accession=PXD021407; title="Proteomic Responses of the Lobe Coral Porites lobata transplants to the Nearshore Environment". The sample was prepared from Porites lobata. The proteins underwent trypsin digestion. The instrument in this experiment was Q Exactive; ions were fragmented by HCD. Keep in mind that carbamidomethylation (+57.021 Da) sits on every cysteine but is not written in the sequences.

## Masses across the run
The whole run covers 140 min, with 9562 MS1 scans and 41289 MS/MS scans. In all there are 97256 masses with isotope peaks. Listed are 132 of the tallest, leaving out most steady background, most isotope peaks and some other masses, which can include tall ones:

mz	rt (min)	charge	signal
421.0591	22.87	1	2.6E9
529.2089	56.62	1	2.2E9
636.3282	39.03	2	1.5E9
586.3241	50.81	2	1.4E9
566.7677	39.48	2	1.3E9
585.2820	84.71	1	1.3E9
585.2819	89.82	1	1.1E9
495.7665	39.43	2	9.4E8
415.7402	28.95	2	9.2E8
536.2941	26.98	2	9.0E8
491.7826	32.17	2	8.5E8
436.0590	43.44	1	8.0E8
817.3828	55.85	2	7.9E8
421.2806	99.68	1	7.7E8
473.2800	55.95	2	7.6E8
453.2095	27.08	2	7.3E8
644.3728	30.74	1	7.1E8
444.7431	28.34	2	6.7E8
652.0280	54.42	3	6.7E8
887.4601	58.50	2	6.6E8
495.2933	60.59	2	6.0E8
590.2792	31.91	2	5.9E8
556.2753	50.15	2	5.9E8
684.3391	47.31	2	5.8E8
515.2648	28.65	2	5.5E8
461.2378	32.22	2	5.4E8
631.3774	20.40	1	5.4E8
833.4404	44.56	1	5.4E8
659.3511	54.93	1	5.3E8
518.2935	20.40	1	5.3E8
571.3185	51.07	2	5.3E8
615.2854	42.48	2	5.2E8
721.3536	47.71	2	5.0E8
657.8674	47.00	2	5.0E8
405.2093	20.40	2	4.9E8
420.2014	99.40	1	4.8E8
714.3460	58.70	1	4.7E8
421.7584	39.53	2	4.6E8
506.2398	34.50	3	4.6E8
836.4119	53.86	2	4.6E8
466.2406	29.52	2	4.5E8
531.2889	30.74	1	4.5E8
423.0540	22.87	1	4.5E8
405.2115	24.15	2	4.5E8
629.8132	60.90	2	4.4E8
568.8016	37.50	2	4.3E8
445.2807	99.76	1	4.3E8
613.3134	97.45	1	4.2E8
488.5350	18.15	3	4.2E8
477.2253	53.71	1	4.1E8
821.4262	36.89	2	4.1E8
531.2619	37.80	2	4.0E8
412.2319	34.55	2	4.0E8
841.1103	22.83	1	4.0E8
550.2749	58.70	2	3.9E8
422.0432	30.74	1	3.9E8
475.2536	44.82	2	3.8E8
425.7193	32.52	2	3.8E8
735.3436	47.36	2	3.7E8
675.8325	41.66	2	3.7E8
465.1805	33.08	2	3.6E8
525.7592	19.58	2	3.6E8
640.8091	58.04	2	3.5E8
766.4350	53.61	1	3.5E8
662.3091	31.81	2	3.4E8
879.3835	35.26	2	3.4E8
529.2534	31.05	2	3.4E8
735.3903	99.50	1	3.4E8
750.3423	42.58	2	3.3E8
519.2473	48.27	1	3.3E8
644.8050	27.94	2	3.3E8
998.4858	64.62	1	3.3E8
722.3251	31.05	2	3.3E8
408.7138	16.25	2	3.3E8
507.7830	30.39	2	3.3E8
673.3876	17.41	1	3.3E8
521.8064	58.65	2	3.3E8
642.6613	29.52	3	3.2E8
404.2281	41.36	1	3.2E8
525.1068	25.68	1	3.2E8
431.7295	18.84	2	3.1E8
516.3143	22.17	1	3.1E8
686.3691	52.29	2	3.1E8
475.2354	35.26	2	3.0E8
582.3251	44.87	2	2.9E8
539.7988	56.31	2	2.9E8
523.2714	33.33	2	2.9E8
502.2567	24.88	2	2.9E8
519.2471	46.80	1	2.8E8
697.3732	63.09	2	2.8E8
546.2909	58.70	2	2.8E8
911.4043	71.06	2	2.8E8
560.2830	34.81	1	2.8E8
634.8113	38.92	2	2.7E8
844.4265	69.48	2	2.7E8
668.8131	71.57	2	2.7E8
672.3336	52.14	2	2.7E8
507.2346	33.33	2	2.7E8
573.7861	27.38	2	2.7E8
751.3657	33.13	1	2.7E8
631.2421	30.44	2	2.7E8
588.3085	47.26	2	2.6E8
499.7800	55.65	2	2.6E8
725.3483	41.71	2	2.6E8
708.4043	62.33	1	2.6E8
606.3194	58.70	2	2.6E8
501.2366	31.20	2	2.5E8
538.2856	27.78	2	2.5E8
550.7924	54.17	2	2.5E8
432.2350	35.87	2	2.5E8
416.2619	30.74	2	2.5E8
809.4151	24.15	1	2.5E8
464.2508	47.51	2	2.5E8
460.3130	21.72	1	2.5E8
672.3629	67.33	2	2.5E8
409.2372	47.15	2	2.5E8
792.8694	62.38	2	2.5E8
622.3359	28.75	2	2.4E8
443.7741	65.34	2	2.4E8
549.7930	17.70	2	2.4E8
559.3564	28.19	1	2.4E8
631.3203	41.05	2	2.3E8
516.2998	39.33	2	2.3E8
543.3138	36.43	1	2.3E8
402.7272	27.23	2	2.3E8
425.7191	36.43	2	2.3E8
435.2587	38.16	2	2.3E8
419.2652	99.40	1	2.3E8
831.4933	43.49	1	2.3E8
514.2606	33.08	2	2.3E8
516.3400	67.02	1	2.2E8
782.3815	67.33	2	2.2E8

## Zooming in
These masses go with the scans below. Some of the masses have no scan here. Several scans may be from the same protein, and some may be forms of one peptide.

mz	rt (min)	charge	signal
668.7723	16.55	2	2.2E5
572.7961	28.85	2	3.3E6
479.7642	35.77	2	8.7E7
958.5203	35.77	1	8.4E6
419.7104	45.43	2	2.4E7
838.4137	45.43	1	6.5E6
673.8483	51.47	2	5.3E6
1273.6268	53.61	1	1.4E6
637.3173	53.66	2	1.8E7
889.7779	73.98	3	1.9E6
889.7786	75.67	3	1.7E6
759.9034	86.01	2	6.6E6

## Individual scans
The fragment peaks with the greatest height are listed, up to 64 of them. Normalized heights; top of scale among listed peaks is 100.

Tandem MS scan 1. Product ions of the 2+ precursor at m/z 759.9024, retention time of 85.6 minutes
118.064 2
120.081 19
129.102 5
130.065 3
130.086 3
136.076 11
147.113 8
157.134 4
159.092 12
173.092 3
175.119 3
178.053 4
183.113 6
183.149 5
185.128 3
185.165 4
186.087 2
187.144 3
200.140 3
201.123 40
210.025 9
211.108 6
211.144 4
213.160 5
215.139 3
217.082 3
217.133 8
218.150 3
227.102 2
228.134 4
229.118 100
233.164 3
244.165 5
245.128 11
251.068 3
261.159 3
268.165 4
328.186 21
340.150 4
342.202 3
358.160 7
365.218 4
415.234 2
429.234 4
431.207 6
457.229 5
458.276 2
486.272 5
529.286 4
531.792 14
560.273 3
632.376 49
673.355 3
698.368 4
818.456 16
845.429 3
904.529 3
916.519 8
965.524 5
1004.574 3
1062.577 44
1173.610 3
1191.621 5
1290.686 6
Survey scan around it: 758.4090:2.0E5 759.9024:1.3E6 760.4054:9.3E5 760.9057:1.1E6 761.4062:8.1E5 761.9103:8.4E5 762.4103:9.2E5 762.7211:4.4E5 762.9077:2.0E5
Putative peptide: VEVEPFWPGLFAK
Match confidence: confident
Source protein: Large ribosomal subunit protein P1 (PLOB_00014568, A0ABN8R8D4)
Peaks accounted for:
120.081 imm. F
129.102 y1-H2O
130.086 y1-NH3
147.113 y1
159.092 imm. W
200.140 y2-H2O
201.123 a2
211.108 b2-H2O
217.133 internal PF-CO
218.150 y2
227.102 internal EP
229.118 b2
233.164 internal LF-CO
245.128 internal PF
261.159 internal LF
268.165 internal PGL
328.186 b3
340.150 internal EVE-H2O
358.160 internal EVE
365.218 y3
415.234 internal PGLF
429.234 a4
431.207 internal PFW
457.229 b4
486.272 internal PGLFA
531.792 y9²⁺
632.376 y6
698.368 internal PFWPGL
818.456 y7
965.524 y8
1062.577 y9
1173.610 y10-H2O
1191.621 y10
1290.686 y11

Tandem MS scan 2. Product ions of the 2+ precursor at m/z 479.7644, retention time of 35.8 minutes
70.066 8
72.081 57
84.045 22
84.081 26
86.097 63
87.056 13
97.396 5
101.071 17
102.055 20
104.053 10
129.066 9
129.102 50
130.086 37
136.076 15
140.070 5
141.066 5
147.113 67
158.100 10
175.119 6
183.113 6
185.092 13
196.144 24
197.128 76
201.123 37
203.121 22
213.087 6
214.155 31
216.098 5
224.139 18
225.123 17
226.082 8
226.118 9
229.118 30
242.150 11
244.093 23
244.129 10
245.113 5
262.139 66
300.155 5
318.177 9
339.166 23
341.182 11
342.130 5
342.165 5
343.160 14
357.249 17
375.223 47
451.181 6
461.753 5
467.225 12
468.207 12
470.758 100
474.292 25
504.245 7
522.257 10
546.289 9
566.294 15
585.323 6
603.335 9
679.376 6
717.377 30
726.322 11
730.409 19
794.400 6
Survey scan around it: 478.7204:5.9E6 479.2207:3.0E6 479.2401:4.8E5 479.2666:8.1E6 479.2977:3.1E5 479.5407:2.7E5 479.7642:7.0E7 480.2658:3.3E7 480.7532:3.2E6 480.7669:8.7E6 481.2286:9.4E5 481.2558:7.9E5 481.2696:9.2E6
Putative peptide: QLNEVLDK
Match confidence: fairly confident
Source protein: PDZ domain-containing protein (PLOB_00008707, A0ABN8QN86)
Peaks accounted for:
72.081 imm. V
84.045 imm. E-H2O
84.081 imm. K-NH3
86.097 imm. L/I
87.056 imm. N
101.071 a1
102.055 imm. E
129.102 y1-H2O
130.086 y1-NH3
147.113 y1
214.155 a2
216.098 internal NE-CO
224.139 b2-H2O
225.123 b2-NH3
226.082 internal NE-H2O
242.150 b2
244.093 internal NE
244.129 y2-H2O
245.113 y2-NH3
262.139 y2
339.166 b3-NH3
343.160 internal NEV
375.223 y3
467.225 b4-H2O
468.207 b4-NH3
470.758 prec-H2O²⁺
474.292 y4
566.294 b5-H2O
585.323 y5-H2O
603.335 y5
679.376 b6-H2O
717.377 y6
794.400 b7-H2O
Probably mixed in: VEALLDGNK/2 at m/z 479.76, with b2 229.118, b3 300.155, y3 318.177, y5 546.289, y7 730.409

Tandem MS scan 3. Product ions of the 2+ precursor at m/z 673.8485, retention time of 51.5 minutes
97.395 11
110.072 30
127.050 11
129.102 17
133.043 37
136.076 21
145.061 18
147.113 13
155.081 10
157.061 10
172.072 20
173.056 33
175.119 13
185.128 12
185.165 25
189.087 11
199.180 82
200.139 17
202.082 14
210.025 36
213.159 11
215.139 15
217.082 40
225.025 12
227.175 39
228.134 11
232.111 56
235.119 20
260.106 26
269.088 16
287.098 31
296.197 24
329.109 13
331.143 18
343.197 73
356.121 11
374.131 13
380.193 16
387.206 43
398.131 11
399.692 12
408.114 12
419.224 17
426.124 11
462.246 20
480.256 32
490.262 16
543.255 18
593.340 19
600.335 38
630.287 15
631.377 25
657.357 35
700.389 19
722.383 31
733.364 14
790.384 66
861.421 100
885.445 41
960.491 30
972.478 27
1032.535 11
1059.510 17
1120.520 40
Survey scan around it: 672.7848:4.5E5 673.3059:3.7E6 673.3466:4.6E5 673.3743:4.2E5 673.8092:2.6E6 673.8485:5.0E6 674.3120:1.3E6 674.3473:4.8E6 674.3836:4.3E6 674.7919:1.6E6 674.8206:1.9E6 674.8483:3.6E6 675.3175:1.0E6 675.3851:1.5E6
Putative peptide: IICVAGGWAGGSAK
Match confidence: confident
Source protein: Dihydropteridine reductase (PLOB_00025115, A0ABN8MTD1)
Peaks accounted for:
129.102 y1-H2O
133.043 imm. C(cam)
147.113 y1
199.180 a2
200.139 y2-H2O
202.082 internal GGS
227.175 b2
228.134 internal VAG
331.143 internal CVA
387.206 b3
419.224 y5
490.262 y6
733.364 y8
790.384 y9
861.421 y10
960.491 y11
1120.520 y12

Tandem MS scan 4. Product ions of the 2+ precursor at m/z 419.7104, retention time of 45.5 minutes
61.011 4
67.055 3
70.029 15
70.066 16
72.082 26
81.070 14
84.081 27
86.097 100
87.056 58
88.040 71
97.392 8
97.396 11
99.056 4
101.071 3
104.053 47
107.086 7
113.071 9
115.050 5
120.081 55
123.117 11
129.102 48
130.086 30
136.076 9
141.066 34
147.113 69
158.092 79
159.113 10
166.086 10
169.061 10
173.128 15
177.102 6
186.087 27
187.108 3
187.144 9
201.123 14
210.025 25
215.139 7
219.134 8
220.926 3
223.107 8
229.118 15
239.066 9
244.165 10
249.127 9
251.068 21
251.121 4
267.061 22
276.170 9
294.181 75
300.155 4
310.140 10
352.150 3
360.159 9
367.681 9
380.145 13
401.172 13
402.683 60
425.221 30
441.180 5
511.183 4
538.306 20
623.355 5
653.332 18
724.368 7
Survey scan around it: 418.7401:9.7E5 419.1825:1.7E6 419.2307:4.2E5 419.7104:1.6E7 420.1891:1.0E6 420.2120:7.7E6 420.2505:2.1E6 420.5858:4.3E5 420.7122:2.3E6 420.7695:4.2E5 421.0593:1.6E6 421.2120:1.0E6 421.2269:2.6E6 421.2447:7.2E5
Putative peptide: NADLMFK
Match confidence: confident
Source protein: Dihydropteridine reductase (PLOB_00025115, A0ABN8MTD1)
Peaks accounted for:
84.081 imm. K-NH3
86.097 imm. L/I
87.056 a1
88.040 imm. D
104.053 imm. M
120.081 imm. F
129.102 y1-H2O
130.086 y1-NH3
147.113 y1
158.092 a2
169.061 b2-NH3
186.087 b2
201.123 internal DL-CO
229.118 internal DL
276.170 y2-H2O
294.181 y2
300.155 internal ADL
360.159 internal DLM
425.221 y3
538.306 y4
653.332 y5
724.368 y6

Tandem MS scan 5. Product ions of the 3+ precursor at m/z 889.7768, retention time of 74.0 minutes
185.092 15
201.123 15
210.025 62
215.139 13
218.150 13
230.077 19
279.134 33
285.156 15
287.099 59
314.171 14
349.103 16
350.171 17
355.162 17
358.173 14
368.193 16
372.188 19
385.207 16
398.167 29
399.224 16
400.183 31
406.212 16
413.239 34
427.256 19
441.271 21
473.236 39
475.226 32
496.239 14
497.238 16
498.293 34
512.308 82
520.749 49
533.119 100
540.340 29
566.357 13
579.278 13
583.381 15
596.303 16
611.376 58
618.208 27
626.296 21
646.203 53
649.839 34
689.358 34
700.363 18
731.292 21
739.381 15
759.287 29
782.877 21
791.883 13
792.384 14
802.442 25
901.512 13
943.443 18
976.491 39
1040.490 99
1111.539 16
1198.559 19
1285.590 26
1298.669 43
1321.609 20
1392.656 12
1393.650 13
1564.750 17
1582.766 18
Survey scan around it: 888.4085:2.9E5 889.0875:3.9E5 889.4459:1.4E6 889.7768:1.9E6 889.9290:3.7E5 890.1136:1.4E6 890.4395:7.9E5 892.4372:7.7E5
Putative peptide: DNGLLTLTGAQPSLSGTPGM[Oxidation]LGYGMAK as its M+1 isotope
Match confidence: tentative
Lower-ranked matches: DNGLLTLTGAQPSLSGTP[Oxidation]GMLGYGMAK as its M+1 isotope (doubtful)
Source protein: Dihydropteridine reductase (PLOB_00025115, A0ABN8MTD1)
Peaks accounted for (first sequence):
201.123 y2-NH3
218.150 y2
230.077 b2
285.156 internal NGL
287.099 b3
358.173 internal TGAQ
372.188 a4
385.207 internal PSLS
400.183 b4
406.212 y4
496.239 b5-NH3
520.749 y10²⁺
596.303 b6-H2O
626.296 y6
739.381 y7
782.877 y16-H2O²⁺
791.883 y16²⁺
792.384 y16²⁺ isotope
943.443 y9
976.491 y10-CH4SO
1040.490 y10
1198.559 y12
1285.590 y13
1564.750 y16-H2O
1582.766 y16

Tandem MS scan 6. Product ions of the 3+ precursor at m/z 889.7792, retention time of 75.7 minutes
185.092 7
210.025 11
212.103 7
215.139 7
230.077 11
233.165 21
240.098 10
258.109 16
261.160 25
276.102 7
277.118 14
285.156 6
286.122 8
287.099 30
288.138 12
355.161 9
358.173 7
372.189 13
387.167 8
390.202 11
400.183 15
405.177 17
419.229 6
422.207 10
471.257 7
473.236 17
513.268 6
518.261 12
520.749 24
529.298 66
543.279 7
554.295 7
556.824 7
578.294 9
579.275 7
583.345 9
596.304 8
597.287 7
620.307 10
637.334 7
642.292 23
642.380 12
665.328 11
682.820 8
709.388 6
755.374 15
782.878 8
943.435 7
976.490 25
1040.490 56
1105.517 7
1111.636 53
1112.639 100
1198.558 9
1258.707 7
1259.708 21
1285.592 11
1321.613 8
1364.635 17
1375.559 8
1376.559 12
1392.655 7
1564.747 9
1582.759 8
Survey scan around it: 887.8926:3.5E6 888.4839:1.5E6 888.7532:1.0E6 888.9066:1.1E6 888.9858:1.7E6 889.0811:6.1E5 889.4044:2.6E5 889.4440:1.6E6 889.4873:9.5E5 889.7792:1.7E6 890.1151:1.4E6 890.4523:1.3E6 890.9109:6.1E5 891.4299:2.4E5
Putative peptide: DNGLLTLTGAQPSLSGTPGMLGYGM[Oxidation]AK as its M+1 isotope
Match confidence: fairly confident
Source protein: Dihydropteridine reductase (PLOB_00025115, A0ABN8MTD1)
Peaks accounted for:
230.077 b2
276.102 internal GM[Oxidation]A
285.156 internal NGL
286.122 internal PGM
287.099 b3
358.173 internal TGAQ
372.189 a4
387.167 internal TPGM
400.183 b4
405.177 y4-NH3
422.207 y4
513.268 b5
520.749 y10²⁺
543.279 internal PSLSGT
578.294 y6-CH4SO
596.304 b6-H2O
597.287 b6-NH3
642.292 y6
709.388 b7-H2O
755.374 y7
782.878 y16-H2O²⁺
943.435 y9
976.490 y10-CH4SO
1040.490 y10
1198.558 y12
1285.592 y13
1564.747 y16-H2O
1582.759 y16

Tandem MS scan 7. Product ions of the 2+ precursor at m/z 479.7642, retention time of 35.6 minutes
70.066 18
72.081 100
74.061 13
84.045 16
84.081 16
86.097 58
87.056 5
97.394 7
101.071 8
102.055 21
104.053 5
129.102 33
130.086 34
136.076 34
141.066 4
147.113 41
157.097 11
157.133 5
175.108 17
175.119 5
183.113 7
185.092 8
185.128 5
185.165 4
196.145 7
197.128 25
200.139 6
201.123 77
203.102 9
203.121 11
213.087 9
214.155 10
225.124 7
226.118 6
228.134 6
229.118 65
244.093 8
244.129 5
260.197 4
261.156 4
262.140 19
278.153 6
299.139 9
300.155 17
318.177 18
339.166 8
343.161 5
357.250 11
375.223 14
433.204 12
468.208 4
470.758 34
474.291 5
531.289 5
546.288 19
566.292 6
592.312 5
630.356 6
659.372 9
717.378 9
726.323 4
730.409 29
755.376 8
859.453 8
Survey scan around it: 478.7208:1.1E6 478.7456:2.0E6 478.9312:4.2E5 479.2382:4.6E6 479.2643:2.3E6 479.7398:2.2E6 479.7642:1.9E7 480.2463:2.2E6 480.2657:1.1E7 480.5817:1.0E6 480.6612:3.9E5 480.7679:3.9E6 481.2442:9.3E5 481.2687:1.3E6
Putative peptide: VEALLDGNK
Match confidence: confident
Source protein: Dihydropteridine reductase (PLOB_00025115, A0ABN8MTD1)
Peaks accounted for:
72.081 imm. V
84.045 imm. E-H2O
84.081 imm. K-NH3
86.097 imm. L/I
87.056 imm. N
102.055 imm. E
129.102 y1-H2O
130.086 y1-NH3
147.113 y1
157.133 internal AL-CO
185.128 internal AL
201.123 a2
229.118 b2
244.129 y2-NH3
261.156 y2
300.155 b3
318.177 y3
433.204 y4
470.758 prec-H2O²⁺
546.288 y5
659.372 y6
730.409 y7
859.453 y8

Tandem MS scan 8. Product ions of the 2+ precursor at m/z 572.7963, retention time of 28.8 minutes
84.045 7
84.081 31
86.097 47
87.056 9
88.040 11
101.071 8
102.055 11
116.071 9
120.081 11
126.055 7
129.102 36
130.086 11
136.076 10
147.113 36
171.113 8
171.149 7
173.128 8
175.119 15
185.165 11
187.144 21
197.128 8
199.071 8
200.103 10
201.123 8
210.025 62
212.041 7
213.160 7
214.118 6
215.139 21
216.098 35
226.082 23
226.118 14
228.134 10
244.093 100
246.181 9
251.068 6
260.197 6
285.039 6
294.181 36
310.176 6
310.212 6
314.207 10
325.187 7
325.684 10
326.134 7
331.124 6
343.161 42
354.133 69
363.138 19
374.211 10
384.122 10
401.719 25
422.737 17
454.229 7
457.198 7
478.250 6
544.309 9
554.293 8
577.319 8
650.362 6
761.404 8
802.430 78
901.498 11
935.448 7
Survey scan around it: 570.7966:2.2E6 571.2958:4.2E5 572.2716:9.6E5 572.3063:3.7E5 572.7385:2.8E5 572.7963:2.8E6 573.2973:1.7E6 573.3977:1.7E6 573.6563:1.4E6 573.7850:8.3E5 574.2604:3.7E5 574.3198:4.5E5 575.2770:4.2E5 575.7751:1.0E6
Putative peptide: NEVPQVETTK
Match confidence: leaning
Source protein: Ig-like domain-containing protein (PLOB_00001664, A0ABN8Q2V1), if the peptide is right
Peaks accounted for:
84.045 imm. E-H2O
84.081 imm. K-NH3
87.056 a1
101.071 imm. Q
102.055 imm. E
129.102 y1-H2O
130.086 y1-NH3
147.113 y1
216.098 a2
226.082 b2-H2O
244.093 b2
325.187 internal VPQ
326.134 b3-NH3
343.161 b3
401.719 y7²⁺
454.229 internal EVPQ
478.250 y4
577.319 y5
802.430 y7
901.498 y8

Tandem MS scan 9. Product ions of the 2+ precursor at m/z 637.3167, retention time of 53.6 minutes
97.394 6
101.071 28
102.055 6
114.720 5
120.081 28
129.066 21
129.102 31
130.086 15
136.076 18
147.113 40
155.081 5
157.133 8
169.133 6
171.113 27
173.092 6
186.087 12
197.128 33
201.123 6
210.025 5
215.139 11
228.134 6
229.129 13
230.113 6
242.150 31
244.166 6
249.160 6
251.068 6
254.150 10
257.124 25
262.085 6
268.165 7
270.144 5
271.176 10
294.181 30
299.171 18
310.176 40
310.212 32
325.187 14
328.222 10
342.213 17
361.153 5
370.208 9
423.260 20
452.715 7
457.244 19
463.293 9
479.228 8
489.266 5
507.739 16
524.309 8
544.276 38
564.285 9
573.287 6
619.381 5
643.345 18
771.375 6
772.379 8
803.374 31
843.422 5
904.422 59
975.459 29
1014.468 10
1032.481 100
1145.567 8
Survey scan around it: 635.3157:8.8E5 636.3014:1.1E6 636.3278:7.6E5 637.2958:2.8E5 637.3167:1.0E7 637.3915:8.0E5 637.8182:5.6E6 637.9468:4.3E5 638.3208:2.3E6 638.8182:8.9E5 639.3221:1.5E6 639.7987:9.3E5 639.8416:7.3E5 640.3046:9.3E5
Putative peptide: GALGATCVSYFK
Match confidence: confident
Source protein: Dihydropteridine reductase (PLOB_00025115, A0ABN8MTD1)
Peaks accounted for:
101.071 a2
120.081 imm. F
129.066 b2
129.102 y1-H2O
130.086 y1-NH3
136.076 imm. Y
147.113 y1
155.081 internal AT-H2O
171.113 internal LG
173.092 internal AT
230.113 internal GAT
242.150 b3
262.085 internal TC
271.176 a4
294.181 y2
299.171 b4
342.213 a5
361.153 internal TCV
370.208 b5
452.715 y7²⁺
457.244 y3
479.228 y8-H2O²⁺
507.739 y9-H2O²⁺
544.276 y4
564.285 y10-H2O²⁺
573.287 y10²⁺
643.345 y5
803.374 y6
904.422 y7
975.459 y8
1014.468 y9-H2O
1032.481 y9
1145.567 y10

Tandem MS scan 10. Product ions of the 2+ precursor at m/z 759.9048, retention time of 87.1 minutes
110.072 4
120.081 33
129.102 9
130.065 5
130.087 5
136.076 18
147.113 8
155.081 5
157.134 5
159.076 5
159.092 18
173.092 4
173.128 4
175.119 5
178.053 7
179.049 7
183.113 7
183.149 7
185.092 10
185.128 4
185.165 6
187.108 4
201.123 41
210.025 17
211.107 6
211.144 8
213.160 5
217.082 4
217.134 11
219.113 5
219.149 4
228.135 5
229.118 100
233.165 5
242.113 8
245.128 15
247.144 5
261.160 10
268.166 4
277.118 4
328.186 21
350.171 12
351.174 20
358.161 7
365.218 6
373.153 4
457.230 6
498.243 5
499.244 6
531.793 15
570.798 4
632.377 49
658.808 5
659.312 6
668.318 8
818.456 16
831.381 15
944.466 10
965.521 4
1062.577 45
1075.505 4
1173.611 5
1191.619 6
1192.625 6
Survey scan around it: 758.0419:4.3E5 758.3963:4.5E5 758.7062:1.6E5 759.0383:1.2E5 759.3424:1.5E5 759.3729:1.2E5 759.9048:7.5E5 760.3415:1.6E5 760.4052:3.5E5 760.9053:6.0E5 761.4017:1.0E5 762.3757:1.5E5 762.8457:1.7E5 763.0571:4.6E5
Same precursor as scan 1. The peaks in common include scan 1's y1, y3, y6, y7, y8, y9, y9²⁺ and y10.
Putative peptide: VEVEPFWPGLFAK
Match confidence: confident
Source protein: Large ribosomal subunit protein P1 (PLOB_00014568, A0ABN8R8D4)
Peaks accounted for:
120.081 imm. F
129.102 y1-H2O
130.087 y1-NH3
147.113 y1
155.081 internal PG
159.092 imm. W
201.123 a2
211.107 b2-H2O
217.134 internal PF-CO
219.113 internal FA
229.118 b2
233.165 internal LF-CO
245.128 internal PF
261.160 internal LF
268.166 internal PGL
328.186 b3
358.161 internal EVE
365.218 y3
457.230 b4
531.793 y9²⁺
632.377 y6
818.456 y7
965.521 y8
1062.577 y9
1173.611 y10-H2O
1191.619 y10
1192.625 y10 isotope

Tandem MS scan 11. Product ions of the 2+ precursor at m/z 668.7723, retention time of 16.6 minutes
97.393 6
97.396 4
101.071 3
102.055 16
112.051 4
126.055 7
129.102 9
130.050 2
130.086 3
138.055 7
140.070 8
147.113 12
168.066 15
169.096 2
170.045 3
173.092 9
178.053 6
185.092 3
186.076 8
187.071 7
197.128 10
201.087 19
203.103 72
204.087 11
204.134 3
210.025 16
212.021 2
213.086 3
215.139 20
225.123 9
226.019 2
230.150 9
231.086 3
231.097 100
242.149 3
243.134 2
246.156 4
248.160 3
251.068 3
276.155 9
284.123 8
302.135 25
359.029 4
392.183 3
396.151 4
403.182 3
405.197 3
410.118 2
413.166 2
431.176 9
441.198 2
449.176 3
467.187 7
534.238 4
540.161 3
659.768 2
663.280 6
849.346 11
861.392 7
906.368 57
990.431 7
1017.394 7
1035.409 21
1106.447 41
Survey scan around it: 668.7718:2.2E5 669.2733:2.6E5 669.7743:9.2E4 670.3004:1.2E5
Putative peptide: TEAEGGEEEEEK
Match confidence: confident
Source protein: Translocon-associated protein subunit alpha (PLOB_00019486, A0ABN8REF3)
Peaks accounted for:
102.055 imm. E
129.102 y1-H2O
130.086 y1-NH3
147.113 y1
173.092 internal EA-CO
187.071 internal EG
201.087 internal EA
203.103 a2
213.086 b2-H2O
231.097 b2
276.155 y2
284.123 b3-H2O
302.135 b3
403.182 a4
405.197 y3
413.166 b4-H2O
431.176 b4
534.238 y4
659.768 prec-H2O²⁺
663.280 y5
849.346 y7
906.368 y8
1017.394 y9-H2O
1035.409 y9
1106.447 y10

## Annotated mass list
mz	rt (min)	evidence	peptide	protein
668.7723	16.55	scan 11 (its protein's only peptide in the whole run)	TEAEGGEEEEEK	Translocon-associated protein subunit alpha (A0ABN8REF3) (rests on one peptide)
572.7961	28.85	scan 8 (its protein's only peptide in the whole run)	NEVPQVETTK (uncertain)	Ig-like domain-containing protein (A0ABN8Q2V1), if the peptide is right (rests on one peptide)
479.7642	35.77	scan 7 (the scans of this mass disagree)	VEALLDGNK	Dihydropteridine reductase (A0ABN8MTD1)
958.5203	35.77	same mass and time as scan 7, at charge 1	VEALLDGNK	Dihydropteridine reductase (A0ABN8MTD1)
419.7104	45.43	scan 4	NADLMFK	Dihydropteridine reductase (A0ABN8MTD1)
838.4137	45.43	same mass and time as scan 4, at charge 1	NADLMFK	Dihydropteridine reductase (A0ABN8MTD1)
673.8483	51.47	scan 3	IICVAGGWAGGSAK	Dihydropteridine reductase (A0ABN8MTD1)
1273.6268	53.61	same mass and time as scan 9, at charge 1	GALGATCVSYFK	Dihydropteridine reductase (A0ABN8MTD1)
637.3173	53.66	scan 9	GALGATCVSYFK	Dihydropteridine reductase (A0ABN8MTD1)
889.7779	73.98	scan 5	DNGLLTLTGAQPSLSGTPGM[Oxidation]LGYGMAK as its M+1 isotope (site uncertain)	Dihydropteridine reductase (A0ABN8MTD1)
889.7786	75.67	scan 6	DNGLLTLTGAQPSLSGTPGMLGYGM[Oxidation]AK as its M+1 isotope	Dihydropteridine reductase (A0ABN8MTD1)
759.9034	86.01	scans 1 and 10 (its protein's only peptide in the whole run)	VEVEPFWPGLFAK	Large ribosomal subunit protein P1 (A0ABN8R8D4) (rests on one peptide)

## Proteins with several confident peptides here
- Scans 3, 4, 5, 6, 7 and 9: 5 peptides of Dihydropteridine reductase (PLOB_00025115, A0ABN8MTD1). These scans cover residues 13-24, 64-72, 76-89, 96-102 and 121-147 of its 240 residues.